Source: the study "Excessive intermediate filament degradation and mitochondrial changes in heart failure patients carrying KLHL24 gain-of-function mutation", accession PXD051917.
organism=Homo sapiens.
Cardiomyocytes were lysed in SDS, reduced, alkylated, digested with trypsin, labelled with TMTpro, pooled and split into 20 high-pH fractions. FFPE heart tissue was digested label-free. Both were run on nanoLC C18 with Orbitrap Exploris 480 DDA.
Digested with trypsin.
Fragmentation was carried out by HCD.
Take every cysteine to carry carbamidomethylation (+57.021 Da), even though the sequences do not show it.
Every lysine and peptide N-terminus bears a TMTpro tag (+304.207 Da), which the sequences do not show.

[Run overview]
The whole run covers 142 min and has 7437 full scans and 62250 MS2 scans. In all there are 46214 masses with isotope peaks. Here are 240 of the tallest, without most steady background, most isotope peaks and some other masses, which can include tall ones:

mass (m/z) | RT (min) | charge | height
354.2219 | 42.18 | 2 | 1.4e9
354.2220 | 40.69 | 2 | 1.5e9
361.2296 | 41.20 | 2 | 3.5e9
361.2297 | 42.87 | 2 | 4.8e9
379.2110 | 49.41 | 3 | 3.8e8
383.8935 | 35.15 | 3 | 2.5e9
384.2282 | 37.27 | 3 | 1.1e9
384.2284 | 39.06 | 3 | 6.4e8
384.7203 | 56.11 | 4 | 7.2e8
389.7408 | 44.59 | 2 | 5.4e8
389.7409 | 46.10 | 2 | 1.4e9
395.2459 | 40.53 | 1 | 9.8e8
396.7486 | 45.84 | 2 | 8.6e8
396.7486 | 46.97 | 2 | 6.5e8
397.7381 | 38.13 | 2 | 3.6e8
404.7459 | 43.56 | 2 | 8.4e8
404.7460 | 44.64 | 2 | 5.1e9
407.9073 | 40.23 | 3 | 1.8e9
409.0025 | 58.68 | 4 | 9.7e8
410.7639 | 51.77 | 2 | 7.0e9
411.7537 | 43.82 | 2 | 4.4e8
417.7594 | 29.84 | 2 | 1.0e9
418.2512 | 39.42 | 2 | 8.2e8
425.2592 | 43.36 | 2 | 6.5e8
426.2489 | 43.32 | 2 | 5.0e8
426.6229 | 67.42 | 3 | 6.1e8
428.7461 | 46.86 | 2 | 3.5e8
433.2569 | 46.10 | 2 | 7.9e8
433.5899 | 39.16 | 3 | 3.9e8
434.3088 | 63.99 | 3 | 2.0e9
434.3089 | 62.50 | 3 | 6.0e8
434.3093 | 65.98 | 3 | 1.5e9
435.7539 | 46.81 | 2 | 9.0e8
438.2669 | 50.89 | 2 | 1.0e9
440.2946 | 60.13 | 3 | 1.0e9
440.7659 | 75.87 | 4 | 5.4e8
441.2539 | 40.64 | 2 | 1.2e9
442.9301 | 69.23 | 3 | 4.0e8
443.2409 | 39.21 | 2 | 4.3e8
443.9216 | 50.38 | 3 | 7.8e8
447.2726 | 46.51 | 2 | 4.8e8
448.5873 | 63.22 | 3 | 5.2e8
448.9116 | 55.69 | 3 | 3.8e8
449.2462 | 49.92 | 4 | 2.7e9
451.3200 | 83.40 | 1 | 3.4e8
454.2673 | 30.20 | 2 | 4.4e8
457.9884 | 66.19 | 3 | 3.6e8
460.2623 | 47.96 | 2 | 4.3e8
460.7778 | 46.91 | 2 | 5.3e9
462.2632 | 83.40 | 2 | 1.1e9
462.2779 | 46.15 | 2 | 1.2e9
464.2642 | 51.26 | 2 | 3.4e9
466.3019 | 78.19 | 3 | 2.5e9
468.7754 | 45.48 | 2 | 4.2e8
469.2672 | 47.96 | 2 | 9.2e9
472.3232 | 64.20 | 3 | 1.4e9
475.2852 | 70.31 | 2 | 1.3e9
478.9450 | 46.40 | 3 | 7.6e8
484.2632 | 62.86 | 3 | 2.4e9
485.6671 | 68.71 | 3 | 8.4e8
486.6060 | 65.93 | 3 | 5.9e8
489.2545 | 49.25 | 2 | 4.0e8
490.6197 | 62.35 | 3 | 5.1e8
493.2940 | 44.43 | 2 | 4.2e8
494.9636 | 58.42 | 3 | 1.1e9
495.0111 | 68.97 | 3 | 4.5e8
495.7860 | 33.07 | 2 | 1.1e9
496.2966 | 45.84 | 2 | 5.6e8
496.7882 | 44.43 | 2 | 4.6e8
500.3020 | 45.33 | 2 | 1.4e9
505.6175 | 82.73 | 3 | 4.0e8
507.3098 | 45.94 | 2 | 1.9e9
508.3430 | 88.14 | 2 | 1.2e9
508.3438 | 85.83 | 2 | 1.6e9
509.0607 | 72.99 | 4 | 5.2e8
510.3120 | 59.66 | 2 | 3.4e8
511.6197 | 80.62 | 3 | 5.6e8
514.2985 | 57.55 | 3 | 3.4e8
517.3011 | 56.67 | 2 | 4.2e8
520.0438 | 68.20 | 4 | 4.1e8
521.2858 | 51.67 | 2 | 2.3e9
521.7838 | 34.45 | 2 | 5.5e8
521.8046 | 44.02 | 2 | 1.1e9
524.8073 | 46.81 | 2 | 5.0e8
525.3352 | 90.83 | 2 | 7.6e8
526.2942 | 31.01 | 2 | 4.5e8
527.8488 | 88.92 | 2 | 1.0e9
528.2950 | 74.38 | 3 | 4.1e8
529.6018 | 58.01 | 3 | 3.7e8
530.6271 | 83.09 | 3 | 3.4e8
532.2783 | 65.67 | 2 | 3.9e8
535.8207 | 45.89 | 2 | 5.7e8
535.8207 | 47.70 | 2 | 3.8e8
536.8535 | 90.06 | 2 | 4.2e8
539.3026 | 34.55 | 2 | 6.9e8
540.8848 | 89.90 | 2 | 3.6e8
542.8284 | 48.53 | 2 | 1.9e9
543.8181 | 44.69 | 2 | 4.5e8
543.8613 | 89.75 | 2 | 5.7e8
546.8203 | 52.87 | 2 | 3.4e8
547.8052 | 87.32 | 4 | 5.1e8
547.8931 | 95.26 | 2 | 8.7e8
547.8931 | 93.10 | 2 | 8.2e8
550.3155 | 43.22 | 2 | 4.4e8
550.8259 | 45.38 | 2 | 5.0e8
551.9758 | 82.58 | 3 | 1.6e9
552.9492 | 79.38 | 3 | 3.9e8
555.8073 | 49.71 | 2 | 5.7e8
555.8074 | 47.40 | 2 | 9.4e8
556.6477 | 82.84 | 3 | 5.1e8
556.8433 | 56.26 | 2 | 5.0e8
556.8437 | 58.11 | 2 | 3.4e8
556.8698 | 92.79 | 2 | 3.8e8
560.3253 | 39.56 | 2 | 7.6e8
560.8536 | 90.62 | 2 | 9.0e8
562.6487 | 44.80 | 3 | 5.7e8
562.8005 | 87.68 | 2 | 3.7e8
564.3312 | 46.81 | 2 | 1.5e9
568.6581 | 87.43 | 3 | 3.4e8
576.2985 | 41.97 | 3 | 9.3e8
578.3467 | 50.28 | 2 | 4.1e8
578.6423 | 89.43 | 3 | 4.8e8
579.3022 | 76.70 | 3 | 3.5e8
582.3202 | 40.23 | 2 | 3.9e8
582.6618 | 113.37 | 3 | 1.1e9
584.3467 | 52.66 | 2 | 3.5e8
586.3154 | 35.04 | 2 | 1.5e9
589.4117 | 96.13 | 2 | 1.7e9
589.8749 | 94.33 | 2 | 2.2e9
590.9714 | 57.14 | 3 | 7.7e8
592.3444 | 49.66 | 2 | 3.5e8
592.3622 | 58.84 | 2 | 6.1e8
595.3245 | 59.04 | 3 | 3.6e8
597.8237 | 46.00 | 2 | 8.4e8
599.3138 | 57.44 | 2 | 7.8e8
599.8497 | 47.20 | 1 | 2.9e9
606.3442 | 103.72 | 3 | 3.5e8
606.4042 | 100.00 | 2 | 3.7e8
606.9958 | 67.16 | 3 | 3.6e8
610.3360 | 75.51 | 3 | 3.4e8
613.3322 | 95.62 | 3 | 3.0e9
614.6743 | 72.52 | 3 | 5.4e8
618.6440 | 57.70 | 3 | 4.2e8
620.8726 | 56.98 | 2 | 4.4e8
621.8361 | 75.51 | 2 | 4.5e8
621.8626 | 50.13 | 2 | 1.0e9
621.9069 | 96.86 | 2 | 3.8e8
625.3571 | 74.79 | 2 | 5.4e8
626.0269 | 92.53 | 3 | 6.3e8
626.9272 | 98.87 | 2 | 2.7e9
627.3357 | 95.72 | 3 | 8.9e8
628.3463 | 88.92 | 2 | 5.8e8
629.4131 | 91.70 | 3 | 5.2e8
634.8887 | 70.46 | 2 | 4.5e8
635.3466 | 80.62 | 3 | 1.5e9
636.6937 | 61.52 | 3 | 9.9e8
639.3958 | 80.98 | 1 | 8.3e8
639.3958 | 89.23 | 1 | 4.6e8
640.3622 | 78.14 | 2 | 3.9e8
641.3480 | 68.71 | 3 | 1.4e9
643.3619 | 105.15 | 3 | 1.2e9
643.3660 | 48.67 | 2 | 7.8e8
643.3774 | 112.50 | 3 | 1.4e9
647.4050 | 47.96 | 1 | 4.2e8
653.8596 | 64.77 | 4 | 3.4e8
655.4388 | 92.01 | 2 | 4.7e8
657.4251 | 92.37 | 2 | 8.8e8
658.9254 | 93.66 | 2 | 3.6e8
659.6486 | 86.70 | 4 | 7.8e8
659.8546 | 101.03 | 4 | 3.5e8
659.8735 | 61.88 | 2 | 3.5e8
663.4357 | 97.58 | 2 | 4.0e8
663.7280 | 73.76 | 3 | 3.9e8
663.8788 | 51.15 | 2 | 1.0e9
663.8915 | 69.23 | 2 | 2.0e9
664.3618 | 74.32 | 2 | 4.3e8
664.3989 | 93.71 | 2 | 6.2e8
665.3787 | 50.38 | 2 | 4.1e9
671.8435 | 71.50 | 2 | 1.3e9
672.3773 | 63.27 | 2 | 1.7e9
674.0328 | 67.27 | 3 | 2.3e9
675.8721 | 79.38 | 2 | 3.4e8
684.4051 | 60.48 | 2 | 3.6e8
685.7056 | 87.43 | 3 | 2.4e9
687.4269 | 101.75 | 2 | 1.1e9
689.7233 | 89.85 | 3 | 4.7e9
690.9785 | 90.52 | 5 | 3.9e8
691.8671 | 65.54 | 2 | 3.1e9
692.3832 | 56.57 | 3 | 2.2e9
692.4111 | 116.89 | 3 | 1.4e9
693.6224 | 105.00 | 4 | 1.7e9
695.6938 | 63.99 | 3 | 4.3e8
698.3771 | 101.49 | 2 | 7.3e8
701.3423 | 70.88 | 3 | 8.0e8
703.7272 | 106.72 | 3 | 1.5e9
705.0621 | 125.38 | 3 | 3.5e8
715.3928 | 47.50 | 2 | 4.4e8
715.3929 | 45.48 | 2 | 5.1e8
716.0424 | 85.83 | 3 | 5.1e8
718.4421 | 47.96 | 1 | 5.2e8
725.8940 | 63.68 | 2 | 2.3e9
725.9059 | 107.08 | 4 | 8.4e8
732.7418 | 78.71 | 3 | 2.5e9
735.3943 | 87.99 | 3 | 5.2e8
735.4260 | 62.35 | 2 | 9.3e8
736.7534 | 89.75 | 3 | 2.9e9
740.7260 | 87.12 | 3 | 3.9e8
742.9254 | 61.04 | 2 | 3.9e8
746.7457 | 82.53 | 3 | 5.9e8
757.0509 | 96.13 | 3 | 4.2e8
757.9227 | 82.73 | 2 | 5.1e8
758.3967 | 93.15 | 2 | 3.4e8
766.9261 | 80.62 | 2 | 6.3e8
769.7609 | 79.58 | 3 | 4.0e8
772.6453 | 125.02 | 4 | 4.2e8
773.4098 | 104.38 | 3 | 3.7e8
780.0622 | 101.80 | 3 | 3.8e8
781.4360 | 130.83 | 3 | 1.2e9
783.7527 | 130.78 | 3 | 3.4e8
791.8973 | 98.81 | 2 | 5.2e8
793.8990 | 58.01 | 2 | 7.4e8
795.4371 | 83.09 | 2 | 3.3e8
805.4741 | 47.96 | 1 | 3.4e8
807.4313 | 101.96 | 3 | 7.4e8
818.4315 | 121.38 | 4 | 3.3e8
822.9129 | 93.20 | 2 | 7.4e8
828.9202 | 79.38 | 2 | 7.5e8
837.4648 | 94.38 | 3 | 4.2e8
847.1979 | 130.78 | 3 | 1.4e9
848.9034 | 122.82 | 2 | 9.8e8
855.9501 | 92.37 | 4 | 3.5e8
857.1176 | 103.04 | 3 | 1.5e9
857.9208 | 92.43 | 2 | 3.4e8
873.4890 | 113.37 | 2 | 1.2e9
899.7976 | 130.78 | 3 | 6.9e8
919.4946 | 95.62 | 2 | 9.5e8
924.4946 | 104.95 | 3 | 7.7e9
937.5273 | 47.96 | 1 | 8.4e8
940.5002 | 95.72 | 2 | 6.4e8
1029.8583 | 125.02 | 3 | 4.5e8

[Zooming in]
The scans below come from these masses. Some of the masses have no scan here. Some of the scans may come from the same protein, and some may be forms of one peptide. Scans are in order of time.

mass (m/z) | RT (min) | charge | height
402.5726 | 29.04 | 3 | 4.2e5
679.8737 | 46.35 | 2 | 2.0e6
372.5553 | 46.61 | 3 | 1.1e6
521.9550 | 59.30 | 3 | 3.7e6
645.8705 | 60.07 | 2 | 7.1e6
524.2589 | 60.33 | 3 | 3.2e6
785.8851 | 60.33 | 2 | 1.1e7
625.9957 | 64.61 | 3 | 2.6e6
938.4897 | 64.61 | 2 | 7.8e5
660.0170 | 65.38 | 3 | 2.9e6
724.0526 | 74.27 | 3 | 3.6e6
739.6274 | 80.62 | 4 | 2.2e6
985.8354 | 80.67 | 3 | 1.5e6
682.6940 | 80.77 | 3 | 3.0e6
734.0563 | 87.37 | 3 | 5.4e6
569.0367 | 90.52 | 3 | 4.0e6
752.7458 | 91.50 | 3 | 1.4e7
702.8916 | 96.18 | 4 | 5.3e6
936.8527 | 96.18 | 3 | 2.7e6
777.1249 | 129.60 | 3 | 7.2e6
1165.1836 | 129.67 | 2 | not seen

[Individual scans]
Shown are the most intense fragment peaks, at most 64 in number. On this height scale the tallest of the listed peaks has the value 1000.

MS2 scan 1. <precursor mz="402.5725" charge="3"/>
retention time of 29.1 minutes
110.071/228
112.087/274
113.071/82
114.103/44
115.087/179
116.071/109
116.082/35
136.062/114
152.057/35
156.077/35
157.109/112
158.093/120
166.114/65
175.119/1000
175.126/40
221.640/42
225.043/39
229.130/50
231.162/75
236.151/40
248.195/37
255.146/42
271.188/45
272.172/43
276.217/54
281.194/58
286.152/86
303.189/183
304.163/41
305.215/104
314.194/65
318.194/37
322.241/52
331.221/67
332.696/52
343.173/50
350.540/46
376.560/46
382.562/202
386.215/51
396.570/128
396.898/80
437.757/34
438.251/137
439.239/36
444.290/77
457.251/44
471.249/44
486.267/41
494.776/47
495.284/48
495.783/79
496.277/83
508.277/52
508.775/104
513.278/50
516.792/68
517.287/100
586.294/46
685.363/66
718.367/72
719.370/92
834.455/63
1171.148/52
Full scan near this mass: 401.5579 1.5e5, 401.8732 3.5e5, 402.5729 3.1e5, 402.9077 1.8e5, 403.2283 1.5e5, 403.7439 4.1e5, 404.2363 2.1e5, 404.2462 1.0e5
Hits: {"RVEADRR": "45%"}
Assignments: 112.09 (imm. R-NH3), 157.11 (y1-H2O+), 158.09 (y1-NH3+), 166.11 (y2++), 175.12 (y1+), 231.16 (b1++), 305.22 (whole tag), 314.19 (y2-NH3+), 331.22 (y2+), 343.17 (internal ADR), 396.57 (prec-H2O+++), 396.90 (prec-NH3+++), 438.25 (b5++), 517.29 (y4+)

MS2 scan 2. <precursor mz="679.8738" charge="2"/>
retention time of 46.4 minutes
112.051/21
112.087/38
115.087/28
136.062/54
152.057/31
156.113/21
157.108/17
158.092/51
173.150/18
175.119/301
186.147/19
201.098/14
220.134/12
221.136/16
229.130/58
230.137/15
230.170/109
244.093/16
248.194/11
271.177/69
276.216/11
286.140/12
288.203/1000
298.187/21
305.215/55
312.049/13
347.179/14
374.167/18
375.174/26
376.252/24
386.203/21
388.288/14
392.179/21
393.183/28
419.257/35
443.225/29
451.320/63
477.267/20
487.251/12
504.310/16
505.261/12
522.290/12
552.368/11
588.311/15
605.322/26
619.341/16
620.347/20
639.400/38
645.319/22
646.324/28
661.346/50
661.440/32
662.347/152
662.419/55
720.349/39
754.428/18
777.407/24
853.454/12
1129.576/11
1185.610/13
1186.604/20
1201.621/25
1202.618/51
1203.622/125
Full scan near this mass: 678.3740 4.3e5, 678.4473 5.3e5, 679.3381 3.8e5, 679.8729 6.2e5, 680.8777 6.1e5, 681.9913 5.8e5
Hits: {"NADDSTK": "90%"}
Assignments: 305.22 (whole tag), 419.26 (b1+), 451.32 (y1+), 552.37 (y2+), 605.32 (b3+), 639.40 (y3+), 720.35 (b4+), 754.43 (y4+)

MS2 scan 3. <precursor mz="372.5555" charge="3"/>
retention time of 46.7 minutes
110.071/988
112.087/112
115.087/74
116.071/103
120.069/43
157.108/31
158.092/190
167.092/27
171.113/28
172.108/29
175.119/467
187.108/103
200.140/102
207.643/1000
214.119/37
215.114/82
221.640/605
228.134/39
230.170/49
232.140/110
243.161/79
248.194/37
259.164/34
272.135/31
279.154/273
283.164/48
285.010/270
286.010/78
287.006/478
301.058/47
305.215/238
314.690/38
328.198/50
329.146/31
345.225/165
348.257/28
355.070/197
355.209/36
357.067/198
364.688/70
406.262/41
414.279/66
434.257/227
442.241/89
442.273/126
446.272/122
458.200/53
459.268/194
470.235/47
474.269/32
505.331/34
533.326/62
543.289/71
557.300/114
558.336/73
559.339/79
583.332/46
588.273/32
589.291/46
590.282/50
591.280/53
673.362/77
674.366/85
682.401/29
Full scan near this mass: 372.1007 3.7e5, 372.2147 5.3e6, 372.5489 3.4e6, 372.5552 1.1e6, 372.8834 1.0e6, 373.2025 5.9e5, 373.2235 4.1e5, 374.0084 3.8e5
Hits: {"EVHTGIR": "75%"}
Assignments: 110.07 (imm. H), 112.09 (imm. R-NH3), 157.11 (y1-H2O+), 158.09 (y1-NH3+), 175.12 (y1+), 283.16 (y5-H2O++), 305.22 (whole tag), 328.20 (y3-NH3+), 345.23 (y3+), 406.26 (a1+), 434.26 (b1+), 446.27 (y4+), 505.33 (a2+), 533.33 (b2+), 583.33 (y5+), 682.40 (y6+)

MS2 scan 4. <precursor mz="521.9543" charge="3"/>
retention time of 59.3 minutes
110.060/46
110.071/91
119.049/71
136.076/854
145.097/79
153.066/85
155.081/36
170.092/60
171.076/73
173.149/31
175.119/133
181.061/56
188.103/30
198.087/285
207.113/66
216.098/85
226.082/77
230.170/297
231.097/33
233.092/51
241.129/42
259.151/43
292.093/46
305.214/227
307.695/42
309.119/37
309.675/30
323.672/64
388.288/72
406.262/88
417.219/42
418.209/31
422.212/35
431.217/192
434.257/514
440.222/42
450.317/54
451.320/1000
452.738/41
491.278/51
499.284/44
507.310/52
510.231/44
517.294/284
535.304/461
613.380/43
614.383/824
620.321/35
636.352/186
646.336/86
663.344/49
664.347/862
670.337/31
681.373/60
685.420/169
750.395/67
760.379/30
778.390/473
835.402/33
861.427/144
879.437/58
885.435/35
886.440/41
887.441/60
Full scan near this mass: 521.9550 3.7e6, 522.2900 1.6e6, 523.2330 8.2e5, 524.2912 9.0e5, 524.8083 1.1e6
Hits: {"ETENTAYK": "99%"}
Assignments: 136.08 (imm. Y), 188.10 (internal NT-CO), 198.09 (internal NT-H2O), 216.10 (internal NT), 231.10 (internal TE), 305.21 (whole tag), 307.70 (y2++), 406.26 (a1+), 434.26 (b1+), 451.32 (y1+), 507.31 (a2+), 517.29 (b2-H2O+), 535.30 (b2+), 614.38 (y2+), 636.35 (a3+), 646.34 (b3-H2O+), 664.35 (b3+), 685.42 (y3+), 750.40 (a4+), 760.38 (b4-H2O+), 778.39 (b4+), 861.43 (b5-H2O+), 879.44 (b5+)

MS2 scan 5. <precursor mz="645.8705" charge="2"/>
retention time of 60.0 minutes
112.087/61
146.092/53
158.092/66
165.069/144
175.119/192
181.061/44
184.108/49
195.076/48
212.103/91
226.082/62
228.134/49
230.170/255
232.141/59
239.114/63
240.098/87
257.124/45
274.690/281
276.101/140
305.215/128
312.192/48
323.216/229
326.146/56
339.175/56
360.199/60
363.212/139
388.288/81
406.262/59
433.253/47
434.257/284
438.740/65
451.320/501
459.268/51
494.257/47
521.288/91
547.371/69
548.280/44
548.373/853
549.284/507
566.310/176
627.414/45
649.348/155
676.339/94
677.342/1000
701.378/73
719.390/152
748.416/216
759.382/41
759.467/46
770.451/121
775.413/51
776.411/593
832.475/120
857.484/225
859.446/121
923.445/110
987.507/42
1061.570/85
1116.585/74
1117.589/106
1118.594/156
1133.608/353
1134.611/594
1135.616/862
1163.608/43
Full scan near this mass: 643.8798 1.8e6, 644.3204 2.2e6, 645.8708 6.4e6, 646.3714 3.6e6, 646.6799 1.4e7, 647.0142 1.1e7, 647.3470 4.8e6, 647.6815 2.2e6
Hits: {"ESPTIVQGR": "90%"}
Assignments: 112.09 (imm. R-NH3), 158.09 (y1-NH3+), 175.12 (y1+), 232.14 (y2+), 305.22 (whole tag), 360.20 (y3+), 406.26 (a1+), 434.26 (b1+), 459.27 (y4+), 521.29 (b2+), 701.38 (b4-H2O+), 719.39 (b4+), 770.45 (y7+), 832.48 (b5+), 857.48 (y8+)
Likely co-fragmented peptide: EDQVM(ox)QQNPPK, 3+, precursor 646.68. Ions: 451.32 (y1+), 548.37 (y2+), 549.28 (b2+), 677.34 (b3+), 759.47 (y4+), 776.41 (b4+), 923.45 (b5+)

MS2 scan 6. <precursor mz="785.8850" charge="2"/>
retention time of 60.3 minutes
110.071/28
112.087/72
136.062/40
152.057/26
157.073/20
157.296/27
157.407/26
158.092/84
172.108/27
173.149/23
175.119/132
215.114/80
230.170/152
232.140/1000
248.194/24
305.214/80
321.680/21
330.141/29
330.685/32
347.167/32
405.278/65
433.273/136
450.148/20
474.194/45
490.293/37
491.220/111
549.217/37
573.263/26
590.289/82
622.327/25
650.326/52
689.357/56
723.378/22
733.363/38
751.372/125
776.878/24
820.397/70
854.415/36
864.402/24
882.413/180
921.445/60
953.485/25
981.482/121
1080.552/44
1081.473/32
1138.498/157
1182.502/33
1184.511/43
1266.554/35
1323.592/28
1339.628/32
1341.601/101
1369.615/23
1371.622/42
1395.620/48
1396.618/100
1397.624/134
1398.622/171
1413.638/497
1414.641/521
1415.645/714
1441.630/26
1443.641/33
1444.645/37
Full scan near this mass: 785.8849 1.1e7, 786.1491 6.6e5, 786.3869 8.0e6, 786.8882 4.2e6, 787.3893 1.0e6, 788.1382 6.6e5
Hits: {"QGCTMVVGSDGR": "99%"}
Assignments: 112.09 (imm. R-NH3), 158.09 (y1-NH3+), 175.12 (y1+), 215.11 (y2-NH3+), 232.14 (y2+), 305.21 (whole tag), 330.14 (y3-NH3+), 347.17 (y3+), 405.28 (a1+), 433.27 (b1+), 450.15 (internal GCTM), 474.19 (y5-NH3+), 490.29 (b2+), 491.22 (y5+), 573.26 (y6-NH3+), 590.29 (y6+), 622.33 (a3+), 650.33 (b3+), 689.36 (y7+), 723.38 (a4+), 733.36 (b4-H2O+), 751.37 (b4+), 776.88 (prec-H2O++), 820.40 (y8+), 854.42 (a5+), 864.40 (b5-H2O+), 882.41 (b5+), 921.45 (y9+), 953.49 (a6+), 981.48 (b6+), 1080.55 (b7+), 1081.47 (y10+), 1138.50 (y11+), 1339.63 (b10+)

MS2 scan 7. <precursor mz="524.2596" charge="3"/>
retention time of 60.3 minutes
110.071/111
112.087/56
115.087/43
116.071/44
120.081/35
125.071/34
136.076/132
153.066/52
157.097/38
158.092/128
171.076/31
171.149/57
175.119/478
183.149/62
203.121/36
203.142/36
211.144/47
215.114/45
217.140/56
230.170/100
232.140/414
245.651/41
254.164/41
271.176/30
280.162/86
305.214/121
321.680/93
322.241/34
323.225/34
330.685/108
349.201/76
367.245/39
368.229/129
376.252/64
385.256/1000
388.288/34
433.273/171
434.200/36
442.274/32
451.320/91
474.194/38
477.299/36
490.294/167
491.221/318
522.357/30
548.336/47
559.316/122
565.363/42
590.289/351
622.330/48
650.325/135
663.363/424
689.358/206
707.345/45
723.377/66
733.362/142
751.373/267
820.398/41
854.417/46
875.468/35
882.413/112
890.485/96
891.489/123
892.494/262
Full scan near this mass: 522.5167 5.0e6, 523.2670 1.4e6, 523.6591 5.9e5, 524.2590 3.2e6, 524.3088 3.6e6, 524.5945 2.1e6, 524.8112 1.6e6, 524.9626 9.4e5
The same neutral mass as scan 6, in a different charge state and at about the same time. Shared peaks include scan 6's b4+, b5+, y1+, y2+, y5+, y6+, y7+ and y8+.
Hits: {"QGCTMVVGSDGR": "99%"}
Assignments: 112.09 (imm. R-NH3), 157.10 (internal VG), 158.09 (y1-NH3+), 175.12 (y1+), 215.11 (y2-NH3+), 232.14 (y2+), 305.21 (whole tag), 433.27 (b1+), 434.20 (y4+), 474.19 (y5-NH3+), 490.29 (b2+), 491.22 (y5+), 590.29 (y6+), 622.33 (a3+), 650.33 (b3+), 689.36 (y7+), 723.38 (a4+), 733.36 (b4-H2O+), 751.37 (b4+), 820.40 (y8+), 854.42 (a5+), 882.41 (b5+)

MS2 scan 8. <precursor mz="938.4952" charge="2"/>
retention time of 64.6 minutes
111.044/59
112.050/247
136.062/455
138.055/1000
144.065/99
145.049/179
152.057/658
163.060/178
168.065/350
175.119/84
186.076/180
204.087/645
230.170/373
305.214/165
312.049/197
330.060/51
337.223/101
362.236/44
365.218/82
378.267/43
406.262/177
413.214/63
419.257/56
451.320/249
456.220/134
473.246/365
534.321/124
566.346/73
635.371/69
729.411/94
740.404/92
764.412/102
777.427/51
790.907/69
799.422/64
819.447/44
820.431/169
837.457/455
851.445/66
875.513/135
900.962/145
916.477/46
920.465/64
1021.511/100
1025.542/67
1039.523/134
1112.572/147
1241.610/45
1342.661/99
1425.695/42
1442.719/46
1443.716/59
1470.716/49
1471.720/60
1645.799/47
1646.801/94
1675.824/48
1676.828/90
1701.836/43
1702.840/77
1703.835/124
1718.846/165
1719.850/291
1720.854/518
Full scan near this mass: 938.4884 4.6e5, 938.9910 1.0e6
Hits: {"TQTESSTPPGIPGGSR": "90%"}
Assignments: 175.12 (y1+), 305.21 (whole tag), 365.22 (internal PPGI), 378.27 (a1+), 406.26 (b1+), 456.22 (y5-NH3+), 473.25 (y5+), 534.32 (b2+), 635.37 (b3+), 740.40 (y8+), 764.41 (b4+), 819.45 (y9-H2O+), 820.43 (y9-NH3+), 837.46 (y9+), 851.45 (b5+), 920.47 (b6-H2O+), 1021.51 (b7-H2O+), 1025.54 (y11+), 1039.52 (b7+), 1112.57 (y12+), 1241.61 (y13+), 1342.66 (y14+), 1470.72 (y15+), 1471.72 (y15+ isotope)

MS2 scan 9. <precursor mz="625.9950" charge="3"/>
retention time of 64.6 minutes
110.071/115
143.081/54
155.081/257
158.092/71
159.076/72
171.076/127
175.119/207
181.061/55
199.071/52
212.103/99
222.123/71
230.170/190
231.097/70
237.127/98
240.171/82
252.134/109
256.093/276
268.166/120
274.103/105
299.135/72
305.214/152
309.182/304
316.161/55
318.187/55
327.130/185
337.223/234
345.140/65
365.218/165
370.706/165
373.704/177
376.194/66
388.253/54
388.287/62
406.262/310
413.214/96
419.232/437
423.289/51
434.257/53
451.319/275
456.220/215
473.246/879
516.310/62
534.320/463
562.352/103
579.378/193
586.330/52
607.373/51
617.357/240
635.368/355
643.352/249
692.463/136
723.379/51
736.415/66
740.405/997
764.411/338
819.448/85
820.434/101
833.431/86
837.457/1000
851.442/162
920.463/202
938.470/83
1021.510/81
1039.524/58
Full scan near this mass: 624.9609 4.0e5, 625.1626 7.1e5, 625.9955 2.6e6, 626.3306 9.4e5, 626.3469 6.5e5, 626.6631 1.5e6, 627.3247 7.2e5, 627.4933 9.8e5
The same neutral mass as scan 8, at another charge and at about the same time. Recurring here: that scan's b3+, b4+, b5+, b7+, y1+, y5+, y8+ and y9+.
Hits: {"TQTESSTPPGIPGGSR": "99%"}
Assignments: 155.08 (internal PG), 158.09 (y1-NH3+), 175.12 (y1+), 212.10 (internal PGG), 231.10 (internal TE), 237.13 (y5++), 252.13 (internal PPG), 268.17 (internal PGI), 299.14 (internal PGGS), 305.21 (whole tag), 365.22 (internal PPGI), 370.71 (y8++), 376.19 (y4+), 406.26 (b1+), 419.23 (y9++), 456.22 (y5-NH3+), 473.25 (y5+), 516.31 (b2-H2O+), 534.32 (b2+), 586.33 (y6+), 607.37 (a3+), 617.36 (b3-H2O+), 635.37 (b3+), 643.35 (y7+), 723.38 (y8-NH3+), 736.42 (a4+), 740.41 (y8+), 764.41 (b4+), 819.45 (y9-H2O+), 820.43 (y9-NH3+), 833.43 (b5-H2O+), 837.46 (y9+), 851.44 (b5+), 920.46 (b6-H2O+), 938.47 (b6+), 1021.51 (b7-H2O+), 1039.52 (b7+)

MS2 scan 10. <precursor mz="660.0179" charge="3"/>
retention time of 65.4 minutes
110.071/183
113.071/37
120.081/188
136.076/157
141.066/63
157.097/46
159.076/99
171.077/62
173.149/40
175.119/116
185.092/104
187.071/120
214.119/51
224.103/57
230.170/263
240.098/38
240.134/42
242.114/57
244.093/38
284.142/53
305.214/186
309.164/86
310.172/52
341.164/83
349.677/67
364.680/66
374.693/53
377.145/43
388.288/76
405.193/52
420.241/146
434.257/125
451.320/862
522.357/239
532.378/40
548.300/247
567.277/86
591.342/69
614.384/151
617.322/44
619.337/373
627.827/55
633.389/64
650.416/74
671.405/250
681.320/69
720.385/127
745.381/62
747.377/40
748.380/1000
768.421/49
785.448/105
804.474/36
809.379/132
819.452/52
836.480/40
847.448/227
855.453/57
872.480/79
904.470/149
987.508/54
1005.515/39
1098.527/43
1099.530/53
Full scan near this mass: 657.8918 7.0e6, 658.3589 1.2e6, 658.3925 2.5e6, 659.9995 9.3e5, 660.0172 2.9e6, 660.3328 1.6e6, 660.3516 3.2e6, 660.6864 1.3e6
Hits: {"ENAEVGTTSNGYK": "99%"}
Assignments: 136.08 (imm. Y), 141.07 (internal GT-H2O), 157.10 (internal VG), 159.08 (internal GT), 305.21 (whole tag), 434.26 (b1+), 451.32 (y1+), 548.30 (b2+), 591.34 (a3+), 614.38 (y2+), 619.34 (b3+), 671.41 (y3+), 720.39 (a4+), 748.38 (b4+), 768.42 (y4-NH3+), 785.45 (y4+), 819.45 (a5+), 847.45 (b5+), 855.45 (y5-NH3+), 872.48 (y5+), 904.47 (b6+), 987.51 (b7-H2O+), 1005.52 (b7+)

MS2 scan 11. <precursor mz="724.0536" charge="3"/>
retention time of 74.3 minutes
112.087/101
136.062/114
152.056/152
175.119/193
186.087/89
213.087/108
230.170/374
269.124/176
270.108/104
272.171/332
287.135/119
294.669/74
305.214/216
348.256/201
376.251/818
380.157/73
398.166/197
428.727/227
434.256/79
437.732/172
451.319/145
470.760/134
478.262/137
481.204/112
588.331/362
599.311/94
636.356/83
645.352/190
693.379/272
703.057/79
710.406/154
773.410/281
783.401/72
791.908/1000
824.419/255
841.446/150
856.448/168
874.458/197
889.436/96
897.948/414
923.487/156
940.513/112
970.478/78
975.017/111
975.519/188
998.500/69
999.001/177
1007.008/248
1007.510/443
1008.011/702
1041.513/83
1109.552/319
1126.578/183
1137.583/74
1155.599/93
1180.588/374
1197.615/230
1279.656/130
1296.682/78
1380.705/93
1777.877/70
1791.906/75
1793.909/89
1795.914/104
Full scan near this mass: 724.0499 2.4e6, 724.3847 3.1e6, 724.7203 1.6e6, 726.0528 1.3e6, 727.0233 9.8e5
Hits: {"APDGQTVAGEVMGPQRPR": "99%"}
Assignments: 112.09 (imm. R-NH3), 175.12 (y1+), 186.09 (internal GQ), 213.09 (internal PD), 269.12 (internal GQT-H2O), 270.11 (internal PDG), 272.17 (y2+), 287.14 (internal GQT), 305.21 (whole tag), 348.26 (a1+), 376.25 (b1+), 398.17 (internal PDGQ), 470.76 (y8++), 588.33 (b3+), 599.31 (y11++), 636.36 (y5-NH3+), 645.35 (b4+), 693.38 (y6-NH3+), 710.41 (y6+), 773.41 (b5+), 783.40 (y15-NH3++), 791.91 (y15++), 824.42 (y7-NH3+), 841.45 (y7+), 856.45 (b6-H2O+), 874.46 (b6+), 889.44 (y17-NH3++), 897.95 (y17++), 923.49 (y8-NH3+), 940.51 (y8+), 1109.55 (y10-NH3+), 1126.58 (y10+), 1180.59 (y11-NH3+), 1197.62 (y11+), 1279.66 (y12-NH3+), 1296.68 (y12+), 1380.71 (y13-NH3+), 1777.88 (y17-NH3+)

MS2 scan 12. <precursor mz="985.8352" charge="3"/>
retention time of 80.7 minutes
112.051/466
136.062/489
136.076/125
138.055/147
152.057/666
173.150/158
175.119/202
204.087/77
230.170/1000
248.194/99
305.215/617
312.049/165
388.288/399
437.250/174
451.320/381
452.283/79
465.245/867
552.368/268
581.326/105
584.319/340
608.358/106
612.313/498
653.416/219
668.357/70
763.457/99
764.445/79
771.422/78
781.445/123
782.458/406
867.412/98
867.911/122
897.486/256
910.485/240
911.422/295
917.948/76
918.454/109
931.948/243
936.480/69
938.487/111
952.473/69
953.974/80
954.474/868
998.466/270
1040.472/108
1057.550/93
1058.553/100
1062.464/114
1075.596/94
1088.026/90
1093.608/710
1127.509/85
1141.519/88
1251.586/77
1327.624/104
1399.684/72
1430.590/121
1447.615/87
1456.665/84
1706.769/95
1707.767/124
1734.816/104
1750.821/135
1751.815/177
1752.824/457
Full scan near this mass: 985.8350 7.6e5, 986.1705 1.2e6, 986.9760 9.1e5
Hits: {"CFPSDETCEKPVDETTK": "99%"}
Assignments: 305.22 (whole tag), 437.25 (a1+), 451.32 (y1+), 465.25 (b1+), 552.37 (y2+), 584.32 (a2+), 612.31 (b2+), 653.42 (y3+), 763.46 (y8++), 764.45 (y4-H2O+), 782.46 (y4+), 897.49 (y5+), 911.42 (b5+), 931.95 (b10++), 1040.47 (b6+), 1075.60 (y7-H2O+), 1093.61 (y7+), 1141.52 (b7+), 1430.59 (b9+)

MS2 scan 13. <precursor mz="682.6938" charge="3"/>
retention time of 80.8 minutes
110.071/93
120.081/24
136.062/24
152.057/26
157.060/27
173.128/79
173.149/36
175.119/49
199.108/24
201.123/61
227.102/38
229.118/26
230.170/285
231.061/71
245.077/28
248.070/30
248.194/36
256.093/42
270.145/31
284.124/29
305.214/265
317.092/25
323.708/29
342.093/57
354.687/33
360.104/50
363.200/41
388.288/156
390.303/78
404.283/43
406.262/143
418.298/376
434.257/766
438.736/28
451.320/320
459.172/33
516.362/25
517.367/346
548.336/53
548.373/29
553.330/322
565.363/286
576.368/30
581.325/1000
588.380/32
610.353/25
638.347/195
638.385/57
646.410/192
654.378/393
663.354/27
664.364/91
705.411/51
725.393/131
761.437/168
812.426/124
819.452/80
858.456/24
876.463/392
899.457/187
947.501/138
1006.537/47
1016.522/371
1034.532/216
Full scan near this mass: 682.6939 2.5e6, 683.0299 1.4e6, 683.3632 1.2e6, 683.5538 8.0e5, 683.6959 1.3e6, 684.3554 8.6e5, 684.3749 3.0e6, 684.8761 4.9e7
Hits: {"IVEDDASISSCNK": "99%"}
Assignments: 173.13 (internal SI-CO), 201.12 (internal SI), 229.12 (internal VE), 231.06 (internal DD), 245.08 (internal ED), 248.07 (internal SC), 305.21 (whole tag), 342.09 (internal EDD-H2O), 354.69 (y3-NH3++), 360.10 (internal EDD), 363.20 (y3++), 390.30 (a1+), 418.30 (b1+), 451.32 (y1+), 459.17 (internal VEDD), 517.37 (b2+), 548.34 (y2-NH3+), 565.36 (y2+), 646.41 (b3+), 725.39 (y3+), 761.44 (b4+), 812.43 (y4+), 858.46 (b5-H2O+), 876.46 (b5+), 899.46 (y5+), 947.50 (b6+), 1006.54 (a7+), 1016.52 (b7-H2O+), 1034.53 (b7+)

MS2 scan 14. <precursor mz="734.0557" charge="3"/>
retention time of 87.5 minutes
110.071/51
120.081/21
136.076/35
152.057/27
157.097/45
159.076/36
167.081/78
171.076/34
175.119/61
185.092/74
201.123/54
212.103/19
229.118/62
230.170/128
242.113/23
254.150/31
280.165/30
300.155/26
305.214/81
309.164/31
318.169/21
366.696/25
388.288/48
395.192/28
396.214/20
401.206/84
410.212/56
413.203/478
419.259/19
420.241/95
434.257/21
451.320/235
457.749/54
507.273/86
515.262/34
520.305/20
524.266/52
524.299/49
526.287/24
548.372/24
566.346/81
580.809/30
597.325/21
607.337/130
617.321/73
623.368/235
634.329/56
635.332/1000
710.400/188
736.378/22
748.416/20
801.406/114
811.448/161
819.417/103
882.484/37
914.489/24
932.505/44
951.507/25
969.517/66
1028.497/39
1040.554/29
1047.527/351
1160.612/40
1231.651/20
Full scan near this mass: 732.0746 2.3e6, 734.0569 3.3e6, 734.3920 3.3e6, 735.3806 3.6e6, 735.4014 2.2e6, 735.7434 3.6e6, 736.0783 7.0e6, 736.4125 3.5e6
Hits: {"DSQPSLDLASATSGDK": "99%"}
Assignments: 157.10 (internal PS-CO), 159.08 (internal AS), 167.08 (internal PS-H2O), 185.09 (internal PS), 201.12 (internal SL), 229.12 (internal LD), 300.16 (internal DLA), 305.21 (whole tag), 413.20 (internal PSLD), 420.24 (b1+), 451.32 (y1+), 507.27 (b2+), 526.29 (internal PSLDL), 566.35 (y2+), 597.33 (internal PSLDLA), 607.34 (a3+), 617.32 (b3-H2O+), 623.37 (y3+), 635.33 (b3+), 710.40 (y4+), 801.41 (b5-H2O+), 811.45 (y5+), 819.42 (b5+), 882.48 (y6+), 914.49 (b6-H2O+), 932.51 (b6+), 951.51 (y7-H2O+), 969.52 (y7+), 1040.55 (y8+), 1047.53 (b7+), 1160.61 (b8+), 1231.65 (b9+)

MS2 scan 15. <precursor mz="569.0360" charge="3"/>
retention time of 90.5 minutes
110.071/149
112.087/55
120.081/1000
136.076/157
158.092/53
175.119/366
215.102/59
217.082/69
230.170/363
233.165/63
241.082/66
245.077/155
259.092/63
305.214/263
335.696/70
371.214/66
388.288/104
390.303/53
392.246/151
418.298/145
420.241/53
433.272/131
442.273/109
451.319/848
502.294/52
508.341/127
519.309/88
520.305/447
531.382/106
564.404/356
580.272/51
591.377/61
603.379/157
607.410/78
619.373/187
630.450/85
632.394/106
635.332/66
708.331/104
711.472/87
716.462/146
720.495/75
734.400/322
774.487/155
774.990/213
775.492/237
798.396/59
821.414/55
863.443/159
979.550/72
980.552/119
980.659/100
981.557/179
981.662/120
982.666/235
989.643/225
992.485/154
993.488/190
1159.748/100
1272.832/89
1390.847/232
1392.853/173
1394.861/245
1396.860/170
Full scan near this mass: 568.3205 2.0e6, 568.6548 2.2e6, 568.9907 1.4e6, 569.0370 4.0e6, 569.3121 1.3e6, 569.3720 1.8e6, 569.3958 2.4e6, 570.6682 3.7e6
Hits: {"QLGLPTALKR": "90%"}
Assignments: 112.09 (imm. R-NH3), 158.09 (y1-NH3+), 175.12 (y1+), 305.21 (whole tag), 433.27 (b1+), 603.38 (b3+), 716.46 (b4+), 989.64 (y6+), 1159.75 (y8+), 1272.83 (y9+)

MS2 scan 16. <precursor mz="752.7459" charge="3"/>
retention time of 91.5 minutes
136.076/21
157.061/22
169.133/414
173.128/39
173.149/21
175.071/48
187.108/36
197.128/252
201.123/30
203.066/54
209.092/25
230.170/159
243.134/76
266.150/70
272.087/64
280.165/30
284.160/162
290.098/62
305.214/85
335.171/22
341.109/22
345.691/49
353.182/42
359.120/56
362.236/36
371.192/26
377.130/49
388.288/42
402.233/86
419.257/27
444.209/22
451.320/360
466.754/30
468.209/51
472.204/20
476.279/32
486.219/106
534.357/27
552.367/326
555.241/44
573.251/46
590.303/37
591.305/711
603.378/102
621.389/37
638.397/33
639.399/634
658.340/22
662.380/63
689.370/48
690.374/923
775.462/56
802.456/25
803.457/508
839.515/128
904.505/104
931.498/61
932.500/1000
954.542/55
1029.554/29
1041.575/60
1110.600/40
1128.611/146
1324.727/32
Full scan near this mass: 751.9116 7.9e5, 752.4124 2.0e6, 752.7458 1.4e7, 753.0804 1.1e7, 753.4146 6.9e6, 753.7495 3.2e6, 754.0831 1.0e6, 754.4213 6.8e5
Hits: {"GGGDVLEPVSSDSLSTK": "99%"}
Assignments: 157.06 (internal SS-H2O), 169.13 (internal PV-CO), 173.13 (internal SL-CO), 175.07 (internal SS), 187.11 (internal VS), 197.13 (internal PV), 201.12 (internal SL), 203.07 (internal SD), 243.13 (internal LE), 266.15 (internal PVS-H2O), 272.09 (internal SSD-H2O), 284.16 (internal PVS), 290.10 (internal SSD), 305.21 (whole tag), 362.24 (b1+), 371.19 (internal PVSS), 377.13 (internal SSDS), 419.26 (b2+), 451.32 (y1+), 476.28 (b3+), 486.22 (internal PVSSD), 534.36 (y2-H2O+), 552.37 (y2+), 573.25 (internal PVSSDS), 591.31 (b4+), 621.39 (y3-H2O+), 639.40 (y3+), 662.38 (a5+), 690.37 (b5+), 775.46 (a6+), 803.46 (b6+), 839.52 (y5+), 904.51 (a7+), 932.50 (b7+), 954.54 (y6+), 1029.55 (b8+), 1041.58 (y7+), 1128.61 (b9+), 1324.73 (y10+)

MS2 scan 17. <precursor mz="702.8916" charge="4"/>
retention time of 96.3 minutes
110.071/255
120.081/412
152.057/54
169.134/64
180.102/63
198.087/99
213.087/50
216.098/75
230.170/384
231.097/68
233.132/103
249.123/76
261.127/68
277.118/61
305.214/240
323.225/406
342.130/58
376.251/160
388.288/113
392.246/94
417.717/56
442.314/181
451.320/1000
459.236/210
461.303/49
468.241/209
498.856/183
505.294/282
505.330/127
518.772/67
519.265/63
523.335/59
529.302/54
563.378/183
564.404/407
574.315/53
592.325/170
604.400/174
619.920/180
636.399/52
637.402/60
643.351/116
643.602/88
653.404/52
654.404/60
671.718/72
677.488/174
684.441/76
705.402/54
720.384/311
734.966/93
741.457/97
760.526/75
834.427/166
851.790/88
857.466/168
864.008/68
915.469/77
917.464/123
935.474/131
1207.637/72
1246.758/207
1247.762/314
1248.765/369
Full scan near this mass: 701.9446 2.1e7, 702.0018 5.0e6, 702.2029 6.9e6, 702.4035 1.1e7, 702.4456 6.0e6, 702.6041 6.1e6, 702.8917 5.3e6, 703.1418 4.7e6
Hits: {"AESQNTFEETELELKK": "99%"}
Assignments: 120.08 (imm. F), 305.21 (whole tag), 376.25 (b1+), 442.31 (y2++), 451.32 (y1+), 498.86 (y3++), 505.29 (b2+), 563.38 (y4++), 574.32 (b3-H2O+), 592.33 (b3+), 619.92 (y5++), 684.44 (y6++), 720.38 (b4+), 734.97 (y7++), 834.43 (b5+), 864.01 (y9++), 917.46 (b6-H2O+), 935.47 (b6+)

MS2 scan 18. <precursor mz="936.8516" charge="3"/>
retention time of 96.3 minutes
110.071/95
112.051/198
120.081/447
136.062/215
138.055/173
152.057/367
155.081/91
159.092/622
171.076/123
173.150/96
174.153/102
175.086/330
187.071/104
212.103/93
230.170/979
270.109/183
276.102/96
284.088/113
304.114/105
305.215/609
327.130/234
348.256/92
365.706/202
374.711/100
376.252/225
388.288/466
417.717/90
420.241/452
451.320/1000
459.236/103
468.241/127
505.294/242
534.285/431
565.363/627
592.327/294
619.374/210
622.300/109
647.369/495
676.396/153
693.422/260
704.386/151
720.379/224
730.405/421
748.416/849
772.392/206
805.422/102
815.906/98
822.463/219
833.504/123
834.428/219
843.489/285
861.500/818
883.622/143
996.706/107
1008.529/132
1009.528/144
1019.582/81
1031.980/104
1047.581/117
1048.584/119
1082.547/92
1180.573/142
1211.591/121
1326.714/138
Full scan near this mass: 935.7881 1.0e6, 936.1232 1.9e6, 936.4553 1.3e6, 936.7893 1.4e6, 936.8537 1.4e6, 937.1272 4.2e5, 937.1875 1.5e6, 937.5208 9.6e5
Same neutral mass as scan 17, at another charge and at about the same time. Recurring here: scan 17's b1+, b2+, b3+, b4+, b5+ and y1+.
Hits: {"AESQNTFEETELELKK": "99%"}
Assignments: 120.08 (imm. F), 305.22 (whole tag), 348.26 (a1+), 376.25 (b1+), 451.32 (y1+), 505.29 (b2+), 592.33 (b3+), 720.38 (b4+), 834.43 (b5+), 883.62 (y2+), 996.71 (y3+), 1082.55 (b7+), 1211.59 (b8+)
Likely co-fragmented peptide: DNLTLWTSDM(ox)QGDGEEQNK, 3+, precursor 935.79. Ions: 534.29 (b2+), 565.36 (y2+), 647.37 (b3+), 693.42 (y3+), 748.42 (b4+), 822.46 (y4+), 861.50 (b5+), 1008.53 (y6+), 1047.58 (b6+), 1180.57 (y8+)

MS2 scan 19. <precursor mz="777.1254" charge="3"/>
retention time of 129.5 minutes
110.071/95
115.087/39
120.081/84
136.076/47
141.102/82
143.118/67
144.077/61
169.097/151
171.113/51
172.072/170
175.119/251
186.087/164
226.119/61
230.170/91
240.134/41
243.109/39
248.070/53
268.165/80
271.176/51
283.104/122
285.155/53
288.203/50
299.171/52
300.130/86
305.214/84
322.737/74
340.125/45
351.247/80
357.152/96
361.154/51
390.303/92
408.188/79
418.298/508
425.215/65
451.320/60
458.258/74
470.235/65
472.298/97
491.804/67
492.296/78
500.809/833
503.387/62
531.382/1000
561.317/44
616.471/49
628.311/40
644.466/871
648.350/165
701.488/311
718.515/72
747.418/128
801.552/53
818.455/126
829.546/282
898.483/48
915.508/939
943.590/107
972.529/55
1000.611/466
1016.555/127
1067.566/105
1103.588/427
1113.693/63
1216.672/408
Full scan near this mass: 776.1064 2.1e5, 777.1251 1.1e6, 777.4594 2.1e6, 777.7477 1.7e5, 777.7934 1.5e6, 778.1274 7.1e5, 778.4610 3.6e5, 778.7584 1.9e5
Hits: {"LIIGQNGILSTPAVSCIIR": "99%"}
Assignments: 141.10 (internal PA-CO), 143.12 (internal IG-CO), 144.08 (internal NG-CO), 169.10 (internal PA), 171.11 (internal IG), 172.07 (internal NG), 175.12 (y1+), 186.09 (internal GQ), 243.11 (internal QN), 248.07 (internal SC), 268.17 (internal PAV), 271.18 (y2-NH3+), 285.16 (internal NGI), 288.20 (y2+), 299.17 (internal IGQ), 300.13 (internal GQN), 305.21 (whole tag), 357.15 (internal GQNG), 361.15 (internal SCI), 390.30 (a1+), 418.30 (b1+), 458.26 (y8++), 503.39 (a2+), 531.38 (b2+), 561.32 (y4+), 616.47 (a3+), 628.31 (internal PAVSCI), 644.47 (b3+), 648.35 (y5+), 701.49 (b4+), 747.42 (y6+), 801.55 (a5+), 818.46 (y7+), 829.55 (b5+), 898.48 (y8-NH3+), 915.51 (y8+), 943.59 (b6+), 1000.61 (b7+), 1016.56 (y9+), 1103.59 (y10+), 1113.69 (b8+), 1216.67 (y11+)

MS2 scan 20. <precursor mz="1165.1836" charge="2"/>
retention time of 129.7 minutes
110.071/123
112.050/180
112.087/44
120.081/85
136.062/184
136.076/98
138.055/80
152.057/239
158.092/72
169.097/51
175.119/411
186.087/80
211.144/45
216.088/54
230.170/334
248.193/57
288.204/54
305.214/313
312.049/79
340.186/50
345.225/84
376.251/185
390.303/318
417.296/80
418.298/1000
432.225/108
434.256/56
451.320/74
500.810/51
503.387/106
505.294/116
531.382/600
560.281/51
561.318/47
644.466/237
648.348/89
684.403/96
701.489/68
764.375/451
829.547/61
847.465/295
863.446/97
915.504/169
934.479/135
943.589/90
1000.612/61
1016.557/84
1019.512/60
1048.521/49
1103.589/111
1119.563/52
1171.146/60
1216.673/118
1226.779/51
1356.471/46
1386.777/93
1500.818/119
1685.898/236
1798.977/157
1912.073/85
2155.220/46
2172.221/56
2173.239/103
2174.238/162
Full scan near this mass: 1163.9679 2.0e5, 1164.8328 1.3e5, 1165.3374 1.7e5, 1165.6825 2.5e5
The same neutral mass as scan 19, in a different charge state and at about the same time. Recurring here: that scan's y1+, y2+, y4+, y5+, y8+, y9+, y10+ and y11+.
Hits: {"LIIGQNGILSTPAVSCIIR": "99%"}
Assignments: 112.09 (imm. R-NH3), 158.09 (y1-NH3+), 169.10 (internal PA), 175.12 (y1+), 186.09 (internal GQ), 288.20 (y2+), 305.21 (whole tag), 390.30 (a1+), 418.30 (b1+), 503.39 (a2+), 531.38 (b2+), 561.32 (y4+), 644.47 (b3+), 648.35 (y5+), 701.49 (b4+), 829.55 (b5+), 915.50 (y8+), 943.59 (b6+), 1000.61 (b7+), 1016.56 (y9+), 1103.59 (y10+), 1216.67 (y11+), 1226.78 (b9+), 1386.78 (y13+), 1500.82 (y14+), 1685.90 (y16+), 1798.98 (y17+), 1912.07 (y18+)

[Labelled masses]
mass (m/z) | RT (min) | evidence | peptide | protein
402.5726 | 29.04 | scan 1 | RVEADRR (only a guess) | TMOD2, if the peptide is right
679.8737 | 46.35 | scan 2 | NADDSTK | WAPL
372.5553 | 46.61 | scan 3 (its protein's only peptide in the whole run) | EVHTGIR (uncertain) | ZNF436, if the peptide is right (rests on one peptide)
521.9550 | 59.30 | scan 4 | ETENTAYK | WDR44
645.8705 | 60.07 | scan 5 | ESPTIVQGR | HARS2
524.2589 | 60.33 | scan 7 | QGCTMVVGSDGR | PGM5
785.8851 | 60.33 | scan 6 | QGCTMVVGSDGR | PGM5
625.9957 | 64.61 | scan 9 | TQTESSTPPGIPGGSR | PDPK1 (or a close relative)
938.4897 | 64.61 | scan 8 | TQTESSTPPGIPGGSR | PDPK1 (or a close relative)
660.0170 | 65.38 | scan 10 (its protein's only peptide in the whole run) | ENAEVGTTSNGYK | DSC2 (rests on one peptide)
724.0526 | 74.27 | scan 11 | APDGQTVAGEVMGPQRPR | WDR44
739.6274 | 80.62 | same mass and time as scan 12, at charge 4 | CFPSDETCEKPVDETTK | WDR44
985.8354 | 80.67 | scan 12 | CFPSDETCEKPVDETTK | WDR44
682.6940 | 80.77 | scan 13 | IVEDDASISSCNK | WAPL
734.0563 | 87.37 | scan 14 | DSQPSLDLASATSGDK | WDR44
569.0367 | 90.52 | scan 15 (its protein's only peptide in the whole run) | QLGLPTALKR | MRTO4 (rests on one peptide)
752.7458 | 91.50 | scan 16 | GGGDVLEPVSSDSLSTK | WDR44
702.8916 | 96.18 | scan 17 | AESQNTFEETELELKK | WDR44
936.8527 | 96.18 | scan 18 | AESQNTFEETELELKK | WDR44
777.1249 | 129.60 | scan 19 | LIIGQNGILSTPAVSCIIR | PGM5
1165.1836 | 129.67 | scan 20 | LIIGQNGILSTPAVSCIIR | PGM5

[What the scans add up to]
- Scans 2 and 13: 2 peptides of Wings apart-like protein homolog (WAPL, Q7Z5K2). These scans cover residues 150-162 and 186-192 of its 1190 residues.
- Scans 4, 11, 12, 14, 16, 17 and 18: 6 peptides of WD repeat-containing protein 44 (WDR44, Q5JSH3). These scans cover residues 38-45, 124-156, 185-201, 299-314 and 324-341 of its 913 residues.
- Scans 6, 7, 19 and 20: 2 peptides of Phosphoglucomutase-like protein 5 (PGM5, Q15124). These scans cover residues 58-69 and 91-109 of its 567 residues.